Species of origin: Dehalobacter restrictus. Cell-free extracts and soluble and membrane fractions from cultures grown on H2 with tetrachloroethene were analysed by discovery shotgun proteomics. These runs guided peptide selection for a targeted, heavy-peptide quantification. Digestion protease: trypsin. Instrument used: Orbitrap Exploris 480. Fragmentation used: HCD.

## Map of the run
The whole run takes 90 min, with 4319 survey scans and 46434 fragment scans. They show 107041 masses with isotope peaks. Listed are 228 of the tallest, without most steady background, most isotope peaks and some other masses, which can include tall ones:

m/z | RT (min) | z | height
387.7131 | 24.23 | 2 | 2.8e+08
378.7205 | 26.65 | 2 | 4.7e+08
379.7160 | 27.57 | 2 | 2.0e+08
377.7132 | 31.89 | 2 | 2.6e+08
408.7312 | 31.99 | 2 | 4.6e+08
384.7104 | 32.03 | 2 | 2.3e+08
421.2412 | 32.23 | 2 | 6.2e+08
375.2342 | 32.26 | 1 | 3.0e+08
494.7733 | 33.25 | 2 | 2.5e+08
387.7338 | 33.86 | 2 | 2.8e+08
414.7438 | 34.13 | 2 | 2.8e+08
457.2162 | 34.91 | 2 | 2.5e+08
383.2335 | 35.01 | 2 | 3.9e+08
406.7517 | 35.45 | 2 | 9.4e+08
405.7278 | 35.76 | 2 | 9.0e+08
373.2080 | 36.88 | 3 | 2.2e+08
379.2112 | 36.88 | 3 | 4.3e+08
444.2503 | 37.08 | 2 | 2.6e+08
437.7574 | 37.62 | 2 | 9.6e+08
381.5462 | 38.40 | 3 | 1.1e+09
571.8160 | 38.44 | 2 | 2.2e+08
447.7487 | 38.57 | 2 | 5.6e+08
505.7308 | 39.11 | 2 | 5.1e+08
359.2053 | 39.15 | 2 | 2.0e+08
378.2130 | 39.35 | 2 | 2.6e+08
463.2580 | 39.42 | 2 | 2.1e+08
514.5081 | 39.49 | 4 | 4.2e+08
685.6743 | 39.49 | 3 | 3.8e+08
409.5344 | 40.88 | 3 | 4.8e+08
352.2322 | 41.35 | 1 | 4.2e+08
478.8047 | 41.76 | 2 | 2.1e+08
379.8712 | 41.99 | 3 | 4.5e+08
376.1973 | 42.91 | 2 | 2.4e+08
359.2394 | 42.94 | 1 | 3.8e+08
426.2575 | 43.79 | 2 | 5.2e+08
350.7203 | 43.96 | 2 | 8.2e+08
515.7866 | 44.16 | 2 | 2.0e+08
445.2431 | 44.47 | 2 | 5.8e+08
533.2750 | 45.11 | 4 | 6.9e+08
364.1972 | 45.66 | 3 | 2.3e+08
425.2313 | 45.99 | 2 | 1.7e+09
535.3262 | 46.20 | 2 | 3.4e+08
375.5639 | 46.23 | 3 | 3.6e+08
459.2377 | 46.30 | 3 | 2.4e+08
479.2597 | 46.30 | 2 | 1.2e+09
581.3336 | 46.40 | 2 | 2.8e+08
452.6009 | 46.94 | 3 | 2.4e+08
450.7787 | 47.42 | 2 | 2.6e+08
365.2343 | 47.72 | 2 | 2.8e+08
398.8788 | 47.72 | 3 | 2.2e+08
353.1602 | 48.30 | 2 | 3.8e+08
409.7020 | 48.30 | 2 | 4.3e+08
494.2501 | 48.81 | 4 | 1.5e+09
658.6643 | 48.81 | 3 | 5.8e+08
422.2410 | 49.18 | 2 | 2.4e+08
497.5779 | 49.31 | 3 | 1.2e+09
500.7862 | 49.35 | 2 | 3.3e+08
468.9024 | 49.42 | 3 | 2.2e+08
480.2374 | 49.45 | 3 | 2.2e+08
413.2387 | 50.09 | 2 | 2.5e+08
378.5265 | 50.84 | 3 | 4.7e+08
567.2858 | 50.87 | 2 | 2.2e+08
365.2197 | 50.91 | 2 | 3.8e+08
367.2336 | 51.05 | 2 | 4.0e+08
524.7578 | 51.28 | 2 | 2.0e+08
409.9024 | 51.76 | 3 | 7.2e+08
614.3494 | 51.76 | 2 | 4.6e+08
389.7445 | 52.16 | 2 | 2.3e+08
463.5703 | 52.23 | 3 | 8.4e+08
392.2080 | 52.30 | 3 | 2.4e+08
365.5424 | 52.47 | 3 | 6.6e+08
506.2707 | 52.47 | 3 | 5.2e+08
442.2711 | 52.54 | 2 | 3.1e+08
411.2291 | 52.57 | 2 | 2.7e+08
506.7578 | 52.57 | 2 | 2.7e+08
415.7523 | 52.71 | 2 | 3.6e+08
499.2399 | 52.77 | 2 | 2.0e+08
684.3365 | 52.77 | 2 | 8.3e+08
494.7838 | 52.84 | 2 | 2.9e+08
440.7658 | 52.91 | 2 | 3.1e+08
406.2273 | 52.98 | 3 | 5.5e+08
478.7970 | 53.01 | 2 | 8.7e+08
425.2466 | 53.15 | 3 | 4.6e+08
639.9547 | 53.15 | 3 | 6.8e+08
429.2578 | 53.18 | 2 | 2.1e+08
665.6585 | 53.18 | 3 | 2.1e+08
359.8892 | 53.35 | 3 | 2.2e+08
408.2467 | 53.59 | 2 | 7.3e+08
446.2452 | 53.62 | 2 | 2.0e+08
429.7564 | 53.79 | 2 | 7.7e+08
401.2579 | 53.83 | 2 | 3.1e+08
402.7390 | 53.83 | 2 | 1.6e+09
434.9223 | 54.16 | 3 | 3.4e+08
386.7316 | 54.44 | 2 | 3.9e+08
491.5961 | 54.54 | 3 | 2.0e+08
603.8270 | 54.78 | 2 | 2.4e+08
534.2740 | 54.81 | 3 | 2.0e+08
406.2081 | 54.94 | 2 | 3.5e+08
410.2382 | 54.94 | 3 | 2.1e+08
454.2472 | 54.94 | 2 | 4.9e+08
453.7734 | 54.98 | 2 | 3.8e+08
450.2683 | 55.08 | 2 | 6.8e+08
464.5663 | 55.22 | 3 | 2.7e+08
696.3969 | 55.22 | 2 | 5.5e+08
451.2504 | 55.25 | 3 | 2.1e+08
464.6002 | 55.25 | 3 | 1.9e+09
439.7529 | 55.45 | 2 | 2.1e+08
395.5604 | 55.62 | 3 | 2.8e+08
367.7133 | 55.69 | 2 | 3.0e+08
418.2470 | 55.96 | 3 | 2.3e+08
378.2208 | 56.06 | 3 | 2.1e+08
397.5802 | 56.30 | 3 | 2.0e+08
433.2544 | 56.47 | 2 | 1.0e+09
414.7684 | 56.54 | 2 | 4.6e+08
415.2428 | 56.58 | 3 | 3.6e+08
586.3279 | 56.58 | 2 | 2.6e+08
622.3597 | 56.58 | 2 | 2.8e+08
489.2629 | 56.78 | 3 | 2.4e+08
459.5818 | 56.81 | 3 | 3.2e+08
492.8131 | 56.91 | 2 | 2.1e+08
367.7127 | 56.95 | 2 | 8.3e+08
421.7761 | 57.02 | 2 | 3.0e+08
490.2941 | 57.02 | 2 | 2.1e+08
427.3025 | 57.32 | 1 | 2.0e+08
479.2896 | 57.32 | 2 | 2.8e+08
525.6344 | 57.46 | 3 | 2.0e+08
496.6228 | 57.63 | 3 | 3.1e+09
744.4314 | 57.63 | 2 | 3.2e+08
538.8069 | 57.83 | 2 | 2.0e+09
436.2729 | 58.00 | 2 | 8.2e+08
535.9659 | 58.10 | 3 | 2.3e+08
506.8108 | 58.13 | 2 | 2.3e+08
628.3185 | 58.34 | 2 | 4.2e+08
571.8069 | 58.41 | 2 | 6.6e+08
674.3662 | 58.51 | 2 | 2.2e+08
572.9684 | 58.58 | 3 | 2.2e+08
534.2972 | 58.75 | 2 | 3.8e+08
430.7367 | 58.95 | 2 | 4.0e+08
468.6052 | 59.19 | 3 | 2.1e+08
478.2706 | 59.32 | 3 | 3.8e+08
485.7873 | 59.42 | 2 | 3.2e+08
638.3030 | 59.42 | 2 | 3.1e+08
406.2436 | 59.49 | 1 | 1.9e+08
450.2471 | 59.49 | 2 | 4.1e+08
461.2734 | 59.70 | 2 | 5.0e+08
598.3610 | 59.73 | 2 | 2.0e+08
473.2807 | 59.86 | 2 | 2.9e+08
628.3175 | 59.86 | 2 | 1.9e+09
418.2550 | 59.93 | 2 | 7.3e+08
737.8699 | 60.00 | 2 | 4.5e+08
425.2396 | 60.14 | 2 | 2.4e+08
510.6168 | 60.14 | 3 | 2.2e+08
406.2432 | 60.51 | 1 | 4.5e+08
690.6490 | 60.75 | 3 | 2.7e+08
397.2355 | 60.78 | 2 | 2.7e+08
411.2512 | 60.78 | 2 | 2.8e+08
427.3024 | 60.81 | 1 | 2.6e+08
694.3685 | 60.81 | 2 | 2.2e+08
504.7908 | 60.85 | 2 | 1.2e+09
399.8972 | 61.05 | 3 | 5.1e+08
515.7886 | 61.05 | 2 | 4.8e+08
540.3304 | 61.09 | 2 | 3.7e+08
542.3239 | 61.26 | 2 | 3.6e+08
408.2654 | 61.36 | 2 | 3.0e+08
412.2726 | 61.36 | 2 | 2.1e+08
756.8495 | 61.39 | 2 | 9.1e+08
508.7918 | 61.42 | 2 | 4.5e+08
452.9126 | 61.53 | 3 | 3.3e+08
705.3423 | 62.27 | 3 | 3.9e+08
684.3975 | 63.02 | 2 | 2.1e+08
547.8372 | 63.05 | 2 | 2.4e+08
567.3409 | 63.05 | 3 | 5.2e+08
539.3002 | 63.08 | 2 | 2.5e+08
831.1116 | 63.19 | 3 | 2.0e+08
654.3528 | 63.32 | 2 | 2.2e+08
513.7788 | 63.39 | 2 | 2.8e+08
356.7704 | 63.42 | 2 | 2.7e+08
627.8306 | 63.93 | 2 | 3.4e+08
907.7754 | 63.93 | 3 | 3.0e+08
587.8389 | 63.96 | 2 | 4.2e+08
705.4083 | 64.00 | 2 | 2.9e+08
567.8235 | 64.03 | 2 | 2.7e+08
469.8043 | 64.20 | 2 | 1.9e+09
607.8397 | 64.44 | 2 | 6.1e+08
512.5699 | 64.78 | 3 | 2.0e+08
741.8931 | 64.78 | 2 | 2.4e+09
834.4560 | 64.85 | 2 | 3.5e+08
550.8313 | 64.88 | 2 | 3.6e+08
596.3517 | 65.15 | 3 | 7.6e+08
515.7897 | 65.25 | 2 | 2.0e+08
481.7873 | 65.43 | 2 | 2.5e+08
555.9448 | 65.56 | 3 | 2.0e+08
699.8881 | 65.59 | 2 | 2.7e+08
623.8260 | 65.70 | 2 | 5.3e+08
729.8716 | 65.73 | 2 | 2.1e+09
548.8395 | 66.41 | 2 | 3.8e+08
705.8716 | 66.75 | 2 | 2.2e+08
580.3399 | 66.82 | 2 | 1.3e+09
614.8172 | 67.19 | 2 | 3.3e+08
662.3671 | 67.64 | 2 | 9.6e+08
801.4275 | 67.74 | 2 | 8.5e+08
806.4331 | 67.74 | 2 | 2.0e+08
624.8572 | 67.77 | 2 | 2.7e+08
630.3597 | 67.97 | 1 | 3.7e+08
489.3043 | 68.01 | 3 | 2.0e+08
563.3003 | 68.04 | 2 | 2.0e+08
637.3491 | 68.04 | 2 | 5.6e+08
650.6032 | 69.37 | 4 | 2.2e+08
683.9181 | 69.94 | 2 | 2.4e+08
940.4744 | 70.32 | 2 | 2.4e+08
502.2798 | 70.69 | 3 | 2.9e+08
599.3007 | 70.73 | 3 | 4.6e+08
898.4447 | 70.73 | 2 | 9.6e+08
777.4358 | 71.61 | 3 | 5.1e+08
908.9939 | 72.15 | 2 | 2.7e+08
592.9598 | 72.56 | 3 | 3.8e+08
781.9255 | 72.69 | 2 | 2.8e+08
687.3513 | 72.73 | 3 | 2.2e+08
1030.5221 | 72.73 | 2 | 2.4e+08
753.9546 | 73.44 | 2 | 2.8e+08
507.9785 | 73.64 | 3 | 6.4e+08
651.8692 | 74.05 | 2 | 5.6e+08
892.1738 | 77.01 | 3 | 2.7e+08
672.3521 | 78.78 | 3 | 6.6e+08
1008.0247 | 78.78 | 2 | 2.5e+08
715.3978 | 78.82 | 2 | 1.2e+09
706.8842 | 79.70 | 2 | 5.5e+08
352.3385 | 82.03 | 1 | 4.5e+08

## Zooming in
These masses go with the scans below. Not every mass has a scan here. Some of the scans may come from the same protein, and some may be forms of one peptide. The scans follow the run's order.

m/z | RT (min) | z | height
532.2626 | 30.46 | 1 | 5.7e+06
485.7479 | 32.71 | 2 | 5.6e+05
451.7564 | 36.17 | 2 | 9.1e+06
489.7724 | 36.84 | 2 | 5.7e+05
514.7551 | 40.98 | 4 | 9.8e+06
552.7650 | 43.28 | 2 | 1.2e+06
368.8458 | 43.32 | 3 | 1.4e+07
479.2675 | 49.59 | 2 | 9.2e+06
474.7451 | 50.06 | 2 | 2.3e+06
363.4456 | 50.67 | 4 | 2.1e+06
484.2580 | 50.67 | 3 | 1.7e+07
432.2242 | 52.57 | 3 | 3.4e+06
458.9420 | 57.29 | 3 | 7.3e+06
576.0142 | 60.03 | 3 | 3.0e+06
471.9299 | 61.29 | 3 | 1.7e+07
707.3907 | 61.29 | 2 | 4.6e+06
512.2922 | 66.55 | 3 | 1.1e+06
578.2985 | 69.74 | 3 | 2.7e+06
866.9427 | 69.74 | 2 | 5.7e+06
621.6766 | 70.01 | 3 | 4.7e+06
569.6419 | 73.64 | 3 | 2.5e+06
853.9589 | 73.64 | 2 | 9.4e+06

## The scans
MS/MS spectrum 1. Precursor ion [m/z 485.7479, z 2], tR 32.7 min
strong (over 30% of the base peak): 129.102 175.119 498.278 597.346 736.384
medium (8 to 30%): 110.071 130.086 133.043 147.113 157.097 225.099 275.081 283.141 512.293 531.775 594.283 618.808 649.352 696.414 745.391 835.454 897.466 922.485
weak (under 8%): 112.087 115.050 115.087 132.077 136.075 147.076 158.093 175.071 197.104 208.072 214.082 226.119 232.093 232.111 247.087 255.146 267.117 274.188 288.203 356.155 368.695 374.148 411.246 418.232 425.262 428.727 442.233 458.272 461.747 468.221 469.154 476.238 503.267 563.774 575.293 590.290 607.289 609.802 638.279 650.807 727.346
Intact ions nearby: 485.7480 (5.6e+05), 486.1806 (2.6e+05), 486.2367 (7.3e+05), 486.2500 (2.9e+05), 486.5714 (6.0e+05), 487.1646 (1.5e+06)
Annotated peaks: 175.119 y1 +R, 274.188 y2 +V, 411.246 y3 +H, 498.278 y4 +S, 597.346 y5 +V, 696.414 y6 +V, 428.727 y7^2+ +C(+57.02), 115.050 b2 +GG, 275.081 b3 +C(+57.02), 374.148 b4 +V, 158.093 y1-17, 247.087 a3, 110.071 immonium H, 112.087 immonium R-17, 133.043 immonium C(cam)
Sequence: GGC(+57.02)VVSHVR 0.99
Protein: Pyruvate ferredoxin oxidoreductase (GQ588_07950, A0A857DK89)
Likely also present: GVSSGM(+15.99)SVSHSHIR, 3+, precursor 486.24. Ions: 157.097 b2, 288.203 y2, 425.262 y3, 512.293 y4, 649.352 y5, 736.384 y6, 835.454 y7, 922.485 y8

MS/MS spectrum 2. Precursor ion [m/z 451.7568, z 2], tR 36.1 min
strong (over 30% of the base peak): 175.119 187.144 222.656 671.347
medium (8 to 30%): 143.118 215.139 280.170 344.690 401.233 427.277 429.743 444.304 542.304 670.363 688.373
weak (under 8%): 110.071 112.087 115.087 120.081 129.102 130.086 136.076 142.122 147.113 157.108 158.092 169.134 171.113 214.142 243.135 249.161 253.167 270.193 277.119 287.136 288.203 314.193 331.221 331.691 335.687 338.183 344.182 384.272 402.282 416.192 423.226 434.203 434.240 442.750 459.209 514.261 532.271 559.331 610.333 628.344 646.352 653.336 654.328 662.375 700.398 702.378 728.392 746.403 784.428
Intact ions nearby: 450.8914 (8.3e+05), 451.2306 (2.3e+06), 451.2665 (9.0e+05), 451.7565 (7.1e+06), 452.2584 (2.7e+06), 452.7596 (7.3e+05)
Annotated peaks: 175.119 y1 +R, 331.221 y2 +R, 444.304 y3 +I, 559.331 y4 +D, 280.170 y4^2+, 688.373 y5 +E, 344.690 y5^2+, 401.233 y6^2+ +I, 215.139 b2 +TI, 344.182 b3 +E, 459.209 b4 +D, 728.392 b6 +IR, 157.108 y1-18, 158.092 y1-17, 314.193 y2-17, 427.277 y3-17, 542.304 y4-17, 670.363 y5-18, 671.347 y5-17, 335.687 y5-18^2+, 784.428 y6-17, 187.144 a2, 700.398 a6, 442.750 precursor-18^2+, 243.135 internal IE, 270.193 internal IR, 514.261 internal EDIR, 112.087 immonium R-17
Sequence: TIEDIRR 0.99
Protein: Imidazole glycerol phosphate synthase subunit HisF (hisF, A0A857DK84)

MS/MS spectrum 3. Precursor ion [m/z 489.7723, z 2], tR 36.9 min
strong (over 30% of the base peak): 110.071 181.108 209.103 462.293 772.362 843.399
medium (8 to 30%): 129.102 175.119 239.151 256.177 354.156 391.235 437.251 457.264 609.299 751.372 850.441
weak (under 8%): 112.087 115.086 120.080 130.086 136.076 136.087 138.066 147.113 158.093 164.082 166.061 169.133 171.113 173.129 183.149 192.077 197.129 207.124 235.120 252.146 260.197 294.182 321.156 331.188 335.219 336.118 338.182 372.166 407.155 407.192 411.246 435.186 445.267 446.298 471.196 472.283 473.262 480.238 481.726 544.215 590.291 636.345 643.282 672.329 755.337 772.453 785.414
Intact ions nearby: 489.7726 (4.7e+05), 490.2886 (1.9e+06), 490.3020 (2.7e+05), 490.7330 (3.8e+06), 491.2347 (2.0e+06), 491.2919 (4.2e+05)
Annotated peaks: 175.119 y1 +R, 338.182 y2 +Y, 636.345 y5 +NAL, 751.372 y6 +D, 850.441 y7 +V, 158.093 y1-17, 321.156 y2-17, 112.087 immonium R-17, 136.076 immonium Y
Sequence: KVDNALYR 0.90
Protein: Diguanylate cyclase (GQ588_11205, A0A857DKB0)
Likely also present: HAYGDVYR, 2+, precursor 490.73. Ions: 209.103 b2, 372.166 b3, 437.251 y3, 544.215 b5, 609.299 y5, 643.282 b6, 772.362 y6, 843.399 y7

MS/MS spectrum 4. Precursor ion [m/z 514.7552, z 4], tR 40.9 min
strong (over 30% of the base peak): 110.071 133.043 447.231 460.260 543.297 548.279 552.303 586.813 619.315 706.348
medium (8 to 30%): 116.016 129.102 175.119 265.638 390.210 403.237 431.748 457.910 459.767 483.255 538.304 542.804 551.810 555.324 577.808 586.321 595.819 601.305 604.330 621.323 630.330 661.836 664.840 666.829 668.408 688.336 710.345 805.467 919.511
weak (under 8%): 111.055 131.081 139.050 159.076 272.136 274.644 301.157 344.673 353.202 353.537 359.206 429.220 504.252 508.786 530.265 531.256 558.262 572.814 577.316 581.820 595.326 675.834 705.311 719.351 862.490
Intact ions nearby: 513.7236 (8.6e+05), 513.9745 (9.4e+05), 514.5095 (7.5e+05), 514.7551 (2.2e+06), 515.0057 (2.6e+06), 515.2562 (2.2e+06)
Annotated peaks: none
Sequence: no reliable match
Seems to contain ions of: RVLGQLHGGPSSC(+57.02)SATGTNR, 4+, precursor 514.51. Ions: 175.119 y1, 390.210 y3, 447.231 y4, 548.279 y5, 619.315 y6, 706.348 y7

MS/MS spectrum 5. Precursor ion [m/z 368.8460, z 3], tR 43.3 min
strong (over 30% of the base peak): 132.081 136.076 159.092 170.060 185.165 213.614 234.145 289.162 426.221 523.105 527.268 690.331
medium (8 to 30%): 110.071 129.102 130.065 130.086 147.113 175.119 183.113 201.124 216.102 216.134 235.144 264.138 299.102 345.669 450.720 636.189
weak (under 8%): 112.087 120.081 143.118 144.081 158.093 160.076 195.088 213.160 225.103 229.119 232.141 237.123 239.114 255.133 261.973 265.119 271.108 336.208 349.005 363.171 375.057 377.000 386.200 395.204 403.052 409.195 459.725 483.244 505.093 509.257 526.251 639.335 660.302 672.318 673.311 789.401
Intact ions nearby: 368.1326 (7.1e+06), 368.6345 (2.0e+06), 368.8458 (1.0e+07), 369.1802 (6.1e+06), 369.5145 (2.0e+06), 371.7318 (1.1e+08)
Annotated peaks: 175.119 y1 +R, 232.141 y2 +G, 289.162 y3 +G, 426.221 y4 +H, 213.614 y4^2+, 527.268 y5 +T, 264.138 y5^2+, 690.331 y6 +Y, 345.669 y6^2+, 789.401 y7 +V, 395.204 y7^2+, 459.725 y8^2+ +E, 158.093 y1-17, 409.195 y4-17, 509.257 y5-18, 255.133 y5-18^2+, 672.318 y6-18, 673.311 y6-17, 386.200 y7-18^2+, 450.720 y8-18^2+, 363.171 precursor-17^3+, 195.088 internal HG, 201.124 internal EV-28, 229.119 internal EV, 237.123 internal YT-28, 239.114 internal TH, 265.119 internal YT, 110.071 immonium H, 112.087 immonium R-17, 136.076 immonium Y, 159.092 immonium W
Sequence: WEVYTHGGR 0.99
Protein: Imidazole glycerol phosphate synthase subunit HisF (hisF, A0A857DK84)

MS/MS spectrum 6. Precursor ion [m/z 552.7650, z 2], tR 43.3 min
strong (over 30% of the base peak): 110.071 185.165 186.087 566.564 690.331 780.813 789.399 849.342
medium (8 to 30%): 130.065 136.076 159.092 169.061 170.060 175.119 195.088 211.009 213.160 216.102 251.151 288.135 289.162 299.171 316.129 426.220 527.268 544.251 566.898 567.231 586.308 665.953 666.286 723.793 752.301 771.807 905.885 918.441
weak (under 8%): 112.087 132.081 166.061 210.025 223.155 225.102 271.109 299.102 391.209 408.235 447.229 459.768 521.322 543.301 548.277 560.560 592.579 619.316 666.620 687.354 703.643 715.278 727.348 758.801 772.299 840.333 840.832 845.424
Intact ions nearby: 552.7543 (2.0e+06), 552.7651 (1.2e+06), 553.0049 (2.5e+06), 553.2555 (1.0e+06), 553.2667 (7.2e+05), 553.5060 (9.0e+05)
Same neutral mass as scan 5, at another charge and at about the same time. Shared peaks include that scan's y1, y3, y4, y5, y6 and y7.
Annotated peaks: 175.119 y1 +R, 289.162 y3 +GG, 426.220 y4 +H, 527.268 y5 +T, 690.331 y6 +Y, 789.399 y7 +V, 918.441 y8 +E, 316.129 b2 +WE, 288.135 a2, 544.251 precursor-17^2+, 110.071 immonium H, 112.087 immonium R-17, 136.076 immonium Y, 159.092 immonium W
Sequence: WEVYTHGGR 0.99
Protein: Imidazole glycerol phosphate synthase subunit HisF (hisF, A0A857DK84)

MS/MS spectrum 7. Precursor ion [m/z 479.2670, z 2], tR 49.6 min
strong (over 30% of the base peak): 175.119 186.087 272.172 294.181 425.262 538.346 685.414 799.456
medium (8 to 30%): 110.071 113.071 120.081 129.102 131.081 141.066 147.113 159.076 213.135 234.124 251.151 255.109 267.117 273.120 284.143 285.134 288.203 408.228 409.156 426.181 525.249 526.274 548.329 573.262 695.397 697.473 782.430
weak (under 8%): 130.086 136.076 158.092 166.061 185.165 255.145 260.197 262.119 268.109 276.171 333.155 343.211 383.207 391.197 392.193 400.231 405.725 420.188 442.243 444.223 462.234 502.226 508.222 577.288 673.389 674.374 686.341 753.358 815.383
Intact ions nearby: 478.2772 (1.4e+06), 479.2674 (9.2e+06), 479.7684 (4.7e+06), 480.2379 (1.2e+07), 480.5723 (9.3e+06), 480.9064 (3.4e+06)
Annotated peaks: 175.119 y1 +R, 288.203 y2 +L, 425.262 y3 +H, 538.346 y4 +I, 685.414 y5 +F, 343.211 y5^2+, 799.456 y6 +N, 400.231 y6^2+, 159.076 b2 +GT, 273.120 b3 +N, 420.188 b4 +F, 158.092 y1-17, 782.430 y6-17, 442.243 y7-17^2+, 141.066 b2-18, 255.109 b3-18, 383.207 b7-18^2+, 131.081 a2, 392.193 a4, 234.124 internal NF-28, 251.151 internal IH, 262.119 internal NF, 110.071 immonium H, 120.081 immonium F
Sequence: GTNFIHLR 0.99
Protein: Imidazole glycerol phosphate synthase subunit HisF (hisF, A0A857DK84)

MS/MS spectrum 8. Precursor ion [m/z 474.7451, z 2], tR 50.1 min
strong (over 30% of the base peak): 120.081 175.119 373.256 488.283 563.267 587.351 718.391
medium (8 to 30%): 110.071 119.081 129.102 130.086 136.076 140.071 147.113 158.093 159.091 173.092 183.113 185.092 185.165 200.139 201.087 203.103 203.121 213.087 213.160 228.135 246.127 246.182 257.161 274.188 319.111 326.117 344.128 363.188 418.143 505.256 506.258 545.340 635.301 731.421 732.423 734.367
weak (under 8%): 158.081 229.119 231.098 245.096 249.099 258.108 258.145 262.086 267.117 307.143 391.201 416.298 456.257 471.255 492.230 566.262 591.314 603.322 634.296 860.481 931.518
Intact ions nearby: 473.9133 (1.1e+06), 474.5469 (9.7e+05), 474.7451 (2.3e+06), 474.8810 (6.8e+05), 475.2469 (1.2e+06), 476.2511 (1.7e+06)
Annotated peaks: 175.119 y1 +R, 274.188 y2 +V, 373.256 y3 +V, 488.283 y4 +D, 587.351 y5 +V, 718.391 y6 +M, 231.098 b2 +ET, 158.093 y1-17, 257.161 y2-17, 471.255 y4-17, 213.087 b2-18, 344.128 b3-18, 203.103 a2
Sequence: ETMVDVVR 0.99
Protein: Imidazole glycerol phosphate synthase subunit HisF (hisF, A0A857DK84)

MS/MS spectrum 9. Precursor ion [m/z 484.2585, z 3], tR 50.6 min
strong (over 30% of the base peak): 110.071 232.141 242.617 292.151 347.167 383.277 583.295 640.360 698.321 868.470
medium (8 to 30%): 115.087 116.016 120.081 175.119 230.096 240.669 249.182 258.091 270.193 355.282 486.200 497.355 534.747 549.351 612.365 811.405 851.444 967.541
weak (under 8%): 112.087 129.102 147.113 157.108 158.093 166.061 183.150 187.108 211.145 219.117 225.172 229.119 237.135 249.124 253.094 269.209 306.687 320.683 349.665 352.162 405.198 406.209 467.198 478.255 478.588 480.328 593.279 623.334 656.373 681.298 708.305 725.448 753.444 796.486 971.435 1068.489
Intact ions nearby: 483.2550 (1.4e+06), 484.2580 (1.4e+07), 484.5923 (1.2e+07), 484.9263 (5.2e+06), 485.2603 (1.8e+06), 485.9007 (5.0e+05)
Annotated peaks: 175.119 y1 +R, 232.141 y2 +G, 347.167 y3 +D, 242.617 y4^2+ +H, 583.295 y5 +V, 292.151 y5^2+, 698.321 y6 +D, 349.665 y6^2+, 811.405 y7 +L, 406.209 y7^2+, 971.435 y8 +C(+57.02), 1068.489 y9 +P, 534.747 y9^2+, 270.193 b2 +RI, 383.277 b3 +I, 480.328 b4 +P, 240.669 b4^2+, 640.360 b5 +C(+57.02), 320.683 b5^2+, 753.444 b6 +L, 868.470 b7 +D, 967.541 b8 +V, 157.108 y1-18, 158.093 y1-17, 467.198 y4-17, 681.298 y6-17, 623.334 b5-17, 851.444 b7-17, 355.282 a3, 612.365 a5, 725.448 a6, 478.255 precursor-18^3+, 183.150 internal IP-28, 211.145 internal IP, 229.119 internal LD, 230.096 internal PC(+57.02)-28, 237.135 internal VH, 253.094 internal HD, 258.091 internal PC(+57.02), 352.162 internal DVH, 486.200 internal PC(+57.02)LD, 110.071 immonium H, 112.087 immonium R-17, 478.588 precursor-18^3+ isotope
Sequence: RIIPC(+57.02)LDVHDGR 0.99
Protein: Imidazole glycerol phosphate synthase subunit HisF (hisF, A0A857DK84)

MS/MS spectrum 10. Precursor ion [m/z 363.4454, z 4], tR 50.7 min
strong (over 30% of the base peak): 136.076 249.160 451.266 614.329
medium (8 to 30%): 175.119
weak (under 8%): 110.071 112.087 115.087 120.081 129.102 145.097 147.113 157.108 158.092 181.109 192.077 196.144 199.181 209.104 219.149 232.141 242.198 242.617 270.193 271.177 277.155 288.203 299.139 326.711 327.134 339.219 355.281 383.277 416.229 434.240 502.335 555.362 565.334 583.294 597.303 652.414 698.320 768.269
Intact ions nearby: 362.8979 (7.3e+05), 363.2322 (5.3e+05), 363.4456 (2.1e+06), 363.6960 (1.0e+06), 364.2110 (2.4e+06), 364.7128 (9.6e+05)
The same neutral mass as scan 9, in a different charge state and at about the same time. The peaks in common include that scan's b2, b3, y1, y2, y4^2+, y5 and y6.
Annotated peaks: 175.119 y1 +R, 232.141 y2 +G, 242.617 y4^2+ +HD, 583.294 y5 +V, 698.320 y6 +D, 270.193 b2 +RI, 383.277 b3 +I, 157.108 y1-18, 158.092 y1-17, 242.198 a2, 355.281 a3, 110.071 immonium H, 112.087 immonium R-17
Sequence: RIIPC(+57.02)LDVHDGR 0.90
Protein: Imidazole glycerol phosphate synthase subunit HisF (hisF, A0A857DK84)

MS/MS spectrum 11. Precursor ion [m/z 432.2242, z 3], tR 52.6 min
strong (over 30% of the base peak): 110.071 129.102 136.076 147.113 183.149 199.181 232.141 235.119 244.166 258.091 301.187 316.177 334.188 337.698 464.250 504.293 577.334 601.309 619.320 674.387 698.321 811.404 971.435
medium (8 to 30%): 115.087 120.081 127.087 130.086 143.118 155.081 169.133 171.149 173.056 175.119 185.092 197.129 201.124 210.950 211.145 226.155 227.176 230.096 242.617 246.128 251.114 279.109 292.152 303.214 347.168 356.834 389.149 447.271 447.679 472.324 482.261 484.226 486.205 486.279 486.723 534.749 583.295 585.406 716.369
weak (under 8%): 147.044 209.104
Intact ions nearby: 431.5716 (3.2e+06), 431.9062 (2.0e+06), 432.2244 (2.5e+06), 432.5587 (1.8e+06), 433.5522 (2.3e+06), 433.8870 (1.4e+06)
Against scan 10, this peptide measures about 156.10 Da lighter. Recurring here: that scan's y1, y2, y4^2+, y5 and y6. Shifted by that mass: that scan's b3 to 227.176 (b2 here).
Annotated peaks: 175.119 y1 +R, 232.141 y2 +G, 347.168 y3 +D, 484.226 y4 +H, 242.617 y4^2+, 583.295 y5 +V, 292.152 y5^2+, 698.321 y6 +D, 811.404 y7 +L, 971.435 y8 +C(+57.02), 534.749 y9^2+ +P, 356.834 y9^3+, 227.176 b2 +II, 199.181 a2, 389.149 internal C(+57.02)LD, 486.205 internal PC(+57.02)LD, 110.071 immonium H
Sequence: IIPC(+57.02)LDVHDGR 0.99
Protein: Imidazole glycerol phosphate synthase subunit HisF (hisF, A0A857DK84)
Likely also present: HPVLGDPLYGPK, 3+, precursor 431.57. Ions: 147.113 y1, 235.119 b2, 244.166 y2, 301.187 y3, 334.188 b3, 447.271 b4, 464.250 y4, 504.293 b5, 577.334 y5, 619.320 b6, 674.387 y6, 716.369 b7

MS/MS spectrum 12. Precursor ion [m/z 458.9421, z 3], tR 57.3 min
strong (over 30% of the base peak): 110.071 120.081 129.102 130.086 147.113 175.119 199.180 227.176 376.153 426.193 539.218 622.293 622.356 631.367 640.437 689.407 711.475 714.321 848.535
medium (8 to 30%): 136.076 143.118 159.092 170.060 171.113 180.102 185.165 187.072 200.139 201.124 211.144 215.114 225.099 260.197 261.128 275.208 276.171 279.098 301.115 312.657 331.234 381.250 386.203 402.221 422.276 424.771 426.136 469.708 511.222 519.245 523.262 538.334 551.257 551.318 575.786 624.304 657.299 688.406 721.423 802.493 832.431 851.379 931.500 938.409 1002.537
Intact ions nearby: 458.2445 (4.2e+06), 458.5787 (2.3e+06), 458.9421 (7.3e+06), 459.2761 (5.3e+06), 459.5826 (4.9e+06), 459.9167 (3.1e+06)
Annotated peaks: 147.113 y1 +K, 260.197 y2 +L, 331.234 y3 +A, 640.437 y6 +PLV, 711.475 y7 +A, 848.535 y8 +H, 424.771 y8^2+, 538.334 y10^2+ +NI, 631.367 y12^2+ +GE, 171.113 b2 +IG, 832.431 b8, 129.102 y1-18, 130.086 y1-17, 622.356 y12-18^2+, 143.118 a2, 301.115 internal GEN, 381.250 internal APLV, 110.071 immonium H
Sequence: IGENIHAPLVALK 0.99
Protein: Pyruvate ferredoxin oxidoreductase (GQ588_07950, A0A857DK89)
Likely also present: LM(+15.99)DYIVAEFKK, 3+, precursor 458.24. Ions: 261.128 b2, 275.208 y2, 376.153 b3, 422.276 y3, 539.218 b4, 551.318 y4, 721.423 y6

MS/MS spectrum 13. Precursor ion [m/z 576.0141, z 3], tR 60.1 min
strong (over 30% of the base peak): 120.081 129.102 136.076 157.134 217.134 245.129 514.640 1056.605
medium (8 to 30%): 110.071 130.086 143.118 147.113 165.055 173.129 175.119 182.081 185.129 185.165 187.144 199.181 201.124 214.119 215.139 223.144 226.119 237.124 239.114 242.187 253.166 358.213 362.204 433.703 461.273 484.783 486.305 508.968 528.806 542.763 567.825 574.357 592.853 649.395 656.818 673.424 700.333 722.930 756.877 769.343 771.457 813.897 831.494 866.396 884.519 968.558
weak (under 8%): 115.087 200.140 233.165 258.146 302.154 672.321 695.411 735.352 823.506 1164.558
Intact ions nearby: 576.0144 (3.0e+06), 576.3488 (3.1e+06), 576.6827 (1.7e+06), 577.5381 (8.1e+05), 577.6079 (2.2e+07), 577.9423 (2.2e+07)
Annotated peaks: 147.113 y1 +K, 362.204 y3 +SQ, 461.273 y4 +V, 574.357 y5 +I, 673.424 y6 +V, 831.494 y8 +GT, 1056.605 y10 +PQ, 528.806 y10^2+, 592.853 y11^2+ +K, 649.395 y12^2+ +L, 722.930 y13^2+ +F, 771.457 y14^2+ +P, 514.640 y14^3+, 185.129 b2 +AL, 129.102 y1-18, 130.086 y1-17, 258.146 y2-17, 157.134 a2, 358.213 internal LPF, 486.305 internal PFLK, 120.081 immonium F
Sequence: ALPFLKPQGTVIVSQK 0.99
Protein: Pyruvate ferredoxin oxidoreductase (GQ588_07950, A0A857DK89)

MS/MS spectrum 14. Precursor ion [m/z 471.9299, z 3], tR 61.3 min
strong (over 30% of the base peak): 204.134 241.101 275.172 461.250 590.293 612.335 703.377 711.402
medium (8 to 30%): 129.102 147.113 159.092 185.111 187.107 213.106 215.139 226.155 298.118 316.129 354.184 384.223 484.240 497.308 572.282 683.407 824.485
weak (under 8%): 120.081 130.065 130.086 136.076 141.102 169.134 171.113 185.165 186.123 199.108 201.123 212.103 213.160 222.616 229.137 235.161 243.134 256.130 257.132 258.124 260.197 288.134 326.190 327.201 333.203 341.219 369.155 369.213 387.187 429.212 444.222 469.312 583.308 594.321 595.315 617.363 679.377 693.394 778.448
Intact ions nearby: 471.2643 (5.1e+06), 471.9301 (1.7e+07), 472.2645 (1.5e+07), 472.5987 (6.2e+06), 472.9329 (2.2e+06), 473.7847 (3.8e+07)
Annotated peaks: 147.113 y1 +K, 204.134 y2 +G, 275.172 y3 +A, 461.250 y4 +W, 590.293 y5 +E, 703.377 y6 +L, 226.155 b2 +KP, 327.201 b3 +T, 384.223 b4 +G, 497.308 b5 +I, 612.335 b6 +D, 711.402 b7 +V, 824.485 b8 +L, 129.102 y1-18, 130.086 y1-17, 186.123 y2-18, 187.107 y2-17, 444.222 y4-17, 222.616 y4-17^2+, 572.282 y5-18, 594.321 b6-18, 693.394 b7-18, 469.312 a5, 683.407 a7, 171.113 internal GI, 185.165 internal VL-28, 199.108 internal PT, 213.160 internal VL, 215.139 internal LE-28, 243.134 internal LE, 256.130 internal PTG, 258.124 internal WA, 288.134 internal EW-28, 298.118 internal EW-18, 316.129 internal EW, 369.213 internal PTGI, 387.187 internal TGID, 429.212 internal LEW, 484.240 internal PTGID, 583.308 internal PTGIDV, 159.092 immonium W
Sequence: KPTGIDVLEWAGK 0.99
Protein: Imidazole glycerol phosphate synthase subunit HisF (hisF, A0A857DK84)

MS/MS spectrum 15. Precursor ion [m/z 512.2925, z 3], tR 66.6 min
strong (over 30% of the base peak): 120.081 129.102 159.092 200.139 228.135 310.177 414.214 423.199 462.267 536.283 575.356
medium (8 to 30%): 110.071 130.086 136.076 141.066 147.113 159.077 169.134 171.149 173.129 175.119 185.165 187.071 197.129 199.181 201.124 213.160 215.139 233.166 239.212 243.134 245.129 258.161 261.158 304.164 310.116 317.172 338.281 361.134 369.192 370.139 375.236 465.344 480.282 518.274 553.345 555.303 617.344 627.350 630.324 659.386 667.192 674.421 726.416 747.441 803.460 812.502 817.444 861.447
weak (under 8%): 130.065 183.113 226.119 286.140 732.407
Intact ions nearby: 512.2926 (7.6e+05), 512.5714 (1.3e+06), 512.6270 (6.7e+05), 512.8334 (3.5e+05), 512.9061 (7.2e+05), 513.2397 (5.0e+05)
Annotated peaks: 175.119 y1 +R, 375.236 y3 +TV, 462.267 y4 +S, 575.356 y5 +L, 674.421 y6 +V, 803.460 y7 +E, 310.116 b3 +DGH, 423.199 b4 +L, 536.283 b5 +I, 317.172 b6^2+ +P, 732.407 b7 +V, 861.447 b8 +E, 518.274 b5-18, 110.071 immonium H
Sequence: DGHLIPVEVLSTVR 0.99
Protein: Diguanylate cyclase (GQ588_11205, A0A857DKB0)

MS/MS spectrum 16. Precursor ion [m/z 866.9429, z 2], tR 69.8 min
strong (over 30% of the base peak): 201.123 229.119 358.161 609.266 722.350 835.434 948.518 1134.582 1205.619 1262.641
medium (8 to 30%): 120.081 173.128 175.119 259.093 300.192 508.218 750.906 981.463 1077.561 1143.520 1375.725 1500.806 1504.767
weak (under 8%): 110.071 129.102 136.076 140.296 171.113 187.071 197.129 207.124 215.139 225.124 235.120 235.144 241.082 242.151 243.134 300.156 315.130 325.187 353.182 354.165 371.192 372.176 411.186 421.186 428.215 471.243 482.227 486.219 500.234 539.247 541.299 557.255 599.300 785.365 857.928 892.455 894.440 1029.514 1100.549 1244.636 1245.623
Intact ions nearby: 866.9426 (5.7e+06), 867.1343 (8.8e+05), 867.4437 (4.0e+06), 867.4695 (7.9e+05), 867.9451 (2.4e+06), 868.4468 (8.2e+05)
Annotated peaks: 175.119 y1 +R, 421.186 y3 +MD, 508.218 y4 +S, 609.266 y5 +T, 722.350 y6 +L, 835.434 y7 +L, 948.518 y8 +I, 1077.561 y9 +E, 1134.582 y10 +G, 1205.619 y11 +A, 1262.641 y12 +G, 1375.725 y13 +L, 1504.767 y14 +E, 229.119 b2 +VE, 358.161 b3 +E, 471.243 b4 +L, 599.300 b6 +GA, 785.365 b8 +GE, 1244.636 y12-18, 1245.623 y12-17, 201.123 a2, 171.113 internal LG, 187.071 internal GE, 197.129 internal LT-18, 215.139 internal LT, 225.124 internal EL-18, 241.082 internal EE-18, 242.151 internal LGA, 243.134 internal EL, 259.093 internal EE, 300.156 internal ELG, 315.130 internal GAGE, 354.165 internal EEL-18, 371.192 internal ELGA, 372.176 internal EEL
Sequence: VEELGAGEILLTSMDR 0.99
Protein: Imidazole glycerol phosphate synthase subunit HisF (hisF, A0A857DK84)

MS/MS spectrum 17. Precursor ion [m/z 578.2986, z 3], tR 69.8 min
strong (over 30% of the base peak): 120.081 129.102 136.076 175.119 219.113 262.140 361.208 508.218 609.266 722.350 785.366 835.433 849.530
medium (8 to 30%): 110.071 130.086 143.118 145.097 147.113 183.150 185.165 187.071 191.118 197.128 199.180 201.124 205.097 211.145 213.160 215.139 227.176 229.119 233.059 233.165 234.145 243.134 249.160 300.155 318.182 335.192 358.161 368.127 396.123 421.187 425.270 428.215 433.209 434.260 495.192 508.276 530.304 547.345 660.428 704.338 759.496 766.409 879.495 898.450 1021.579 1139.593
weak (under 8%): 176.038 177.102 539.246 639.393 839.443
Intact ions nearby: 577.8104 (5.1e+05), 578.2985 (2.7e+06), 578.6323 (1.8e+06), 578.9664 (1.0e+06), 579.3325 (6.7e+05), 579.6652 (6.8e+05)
Same neutral mass as scan 16, at another charge and at about the same time. Shared peaks include that scan's b3, b8, y1, y3, y4, y5, y6 and y7.
Annotated peaks: 175.119 y1 +R, 421.187 y3 +MD, 508.218 y4 +S, 609.266 y5 +T, 722.350 y6 +L, 835.433 y7 +L, 229.119 b2 +VE, 358.161 b3 +E, 785.366 b8, 898.450 b9 +I, 704.338 y6-18, 201.124 a2, 300.155 internal ELG, 433.209 internal LTSM
Sequence: VEELGAGEILLTSMDR 0.99
Protein: Imidazole glycerol phosphate synthase subunit HisF (hisF, A0A857DK84)

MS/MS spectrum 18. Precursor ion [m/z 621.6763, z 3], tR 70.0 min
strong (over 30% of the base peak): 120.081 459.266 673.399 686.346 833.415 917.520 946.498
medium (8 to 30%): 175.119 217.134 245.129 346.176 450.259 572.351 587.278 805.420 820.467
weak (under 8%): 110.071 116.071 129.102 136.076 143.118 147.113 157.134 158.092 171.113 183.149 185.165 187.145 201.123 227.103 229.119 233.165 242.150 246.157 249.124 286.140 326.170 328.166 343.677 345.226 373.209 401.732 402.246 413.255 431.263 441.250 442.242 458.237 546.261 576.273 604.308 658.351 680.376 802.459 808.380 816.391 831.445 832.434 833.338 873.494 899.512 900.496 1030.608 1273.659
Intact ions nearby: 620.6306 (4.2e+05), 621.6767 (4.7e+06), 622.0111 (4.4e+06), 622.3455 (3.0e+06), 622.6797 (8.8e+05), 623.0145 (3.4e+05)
Annotated peaks: 175.119 y1 +R, 345.226 y3 +GL, 402.246 y4 +G, 459.266 y5 +G, 572.351 y6 +I, 673.399 y7 +T, 820.467 y8 +F, 917.520 y9 +P, 1030.608 y10 +I, 458.237 b4, 587.278 b5 +E, 686.346 b6 +V, 343.677 b6^2+, 833.415 b7 +F, 946.498 b8 +I, 158.092 y1-17, 442.242 y5-17, 802.459 y8-18, 401.732 y8-18^2+, 899.512 y9-18, 900.496 y9-17, 450.259 y9-18^2+, 816.391 b7-17, 1273.659 b11-18, 658.351 a6, 805.420 a7, 143.118 internal IG-28, 171.113 internal IG, 201.123 internal EV-28, 217.134 internal PF-28, 229.119 internal EV, 245.129 internal PF, 249.124 internal FT, 328.166 internal PFT-18, 346.176 internal PFT, 120.081 immonium F
Sequence: RTAEEVFIPFTIGGGLR 0.99
Protein: Imidazole glycerol phosphate synthase subunit HisF (hisF, A0A857DK84)

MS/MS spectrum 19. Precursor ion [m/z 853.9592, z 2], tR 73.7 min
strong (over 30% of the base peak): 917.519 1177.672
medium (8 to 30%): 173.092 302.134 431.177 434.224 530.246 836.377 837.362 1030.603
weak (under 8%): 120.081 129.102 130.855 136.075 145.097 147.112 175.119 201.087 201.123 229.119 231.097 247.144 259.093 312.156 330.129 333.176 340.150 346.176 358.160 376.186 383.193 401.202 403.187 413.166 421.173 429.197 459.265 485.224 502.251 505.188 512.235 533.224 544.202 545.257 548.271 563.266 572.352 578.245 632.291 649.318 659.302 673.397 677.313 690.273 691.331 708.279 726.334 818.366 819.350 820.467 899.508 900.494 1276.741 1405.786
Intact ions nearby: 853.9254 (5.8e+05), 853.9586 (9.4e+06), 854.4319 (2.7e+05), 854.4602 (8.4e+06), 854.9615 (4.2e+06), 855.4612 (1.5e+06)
Relative to scan 18, this peptide measures about 156.10 Da lighter. The peaks in common include that scan's y1, y5, y6, y7, y8, y9 and y10. Shifted by that mass: scan 18's b4 to 302.134 (b3 here), b5 to 431.177 (b4 here), b6 to 530.246 (b5 here), b7 to 677.313 (b6 here).
Annotated peaks: 175.119 y1 +R, 459.265 y5, 572.352 y6 +I, 673.397 y7 +T, 820.467 y8 +F, 917.519 y9 +P, 1030.603 y10 +I, 1177.672 y11 +F, 1276.741 y12 +V, 1405.786 y13 +E, 173.092 b2 +TA, 302.134 b3 +E, 431.177 b4 +E, 530.246 b5 +V, 677.313 b6 +F, 899.508 y9-18, 900.494 y9-17, 413.166 b4-18, 512.235 b5-18, 659.302 b6-18, 145.097 a2, 502.251 a5, 649.318 a6, 201.087 internal AE, 201.123 internal EV-28, 229.119 internal EV, 231.097 internal EE-28, 247.144 internal VF, 259.093 internal EE, 330.129 internal AEE, 340.150 internal EEV-18, 346.176 internal PFT, 358.160 internal EEV, 376.186 internal EVF, 429.197 internal AEEV, 120.081 immonium F
Sequence: TAEEVFIPFTIGGGLR 0.99
Protein: Imidazole glycerol phosphate synthase subunit HisF (hisF, A0A857DK84)

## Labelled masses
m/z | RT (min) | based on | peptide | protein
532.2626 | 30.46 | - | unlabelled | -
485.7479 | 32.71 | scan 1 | GGC(+57.02)VVSHVR | Pyruvate ferredoxin oxidoreductase (A0A857DK89)
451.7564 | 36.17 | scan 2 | TIEDIRR | hisF
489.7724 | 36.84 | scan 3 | KVDNALYR | Diguanylate cyclase (A0A857DKB0)
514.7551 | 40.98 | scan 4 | unlabelled | -
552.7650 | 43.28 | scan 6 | WEVYTHGGR | hisF
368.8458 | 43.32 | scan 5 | WEVYTHGGR | hisF
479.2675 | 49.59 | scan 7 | GTNFIHLR | hisF
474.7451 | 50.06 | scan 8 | ETMVDVVR | hisF
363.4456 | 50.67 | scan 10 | RIIPC(+57.02)LDVHDGR | hisF
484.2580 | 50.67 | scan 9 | RIIPC(+57.02)LDVHDGR | hisF
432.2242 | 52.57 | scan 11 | IIPC(+57.02)LDVHDGR | hisF
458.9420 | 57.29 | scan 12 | IGENIHAPLVALK | Pyruvate ferredoxin oxidoreductase (A0A857DK89)
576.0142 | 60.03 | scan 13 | ALPFLKPQGTVIVSQK | Pyruvate ferredoxin oxidoreductase (A0A857DK89)
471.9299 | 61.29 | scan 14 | KPTGIDVLEWAGK | hisF
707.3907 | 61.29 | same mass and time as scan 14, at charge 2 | KPTGIDVLEWAGK | hisF
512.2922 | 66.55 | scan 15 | DGHLIPVEVLSTVR | Diguanylate cyclase (A0A857DKB0)
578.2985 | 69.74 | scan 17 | VEELGAGEILLTSMDR | hisF
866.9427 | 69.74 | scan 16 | VEELGAGEILLTSMDR | hisF
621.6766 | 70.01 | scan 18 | RTAEEVFIPFTIGGGLR | hisF
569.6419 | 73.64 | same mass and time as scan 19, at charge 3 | TAEEVFIPFTIGGGLR | hisF
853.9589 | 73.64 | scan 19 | TAEEVFIPFTIGGGLR | hisF

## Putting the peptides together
- Scans 1, 12 and 13: 3 peptides of Pyruvate ferredoxin oxidoreductase (GQ588_07950, A0A857DK89). These scans cover residues 43-64 and 80-95 of its 198 residues.
- Scans 2, 5, 6, 7, 8, 9, 10, 11, 14, 16, 17, 18 and 19: 10 peptides of Imidazole glycerol phosphate synthase subunit HisF (hisF, A0A857DK84). These scans cover residues 5-16, 20-27, 60-91 and 139-176 of its 252 residues.
- Scans 3 and 15: 2 peptides of Diguanylate cyclase (GQ588_11205, A0A857DKB0). These scans cover residues 101-114 and 473-480 of its 497 residues.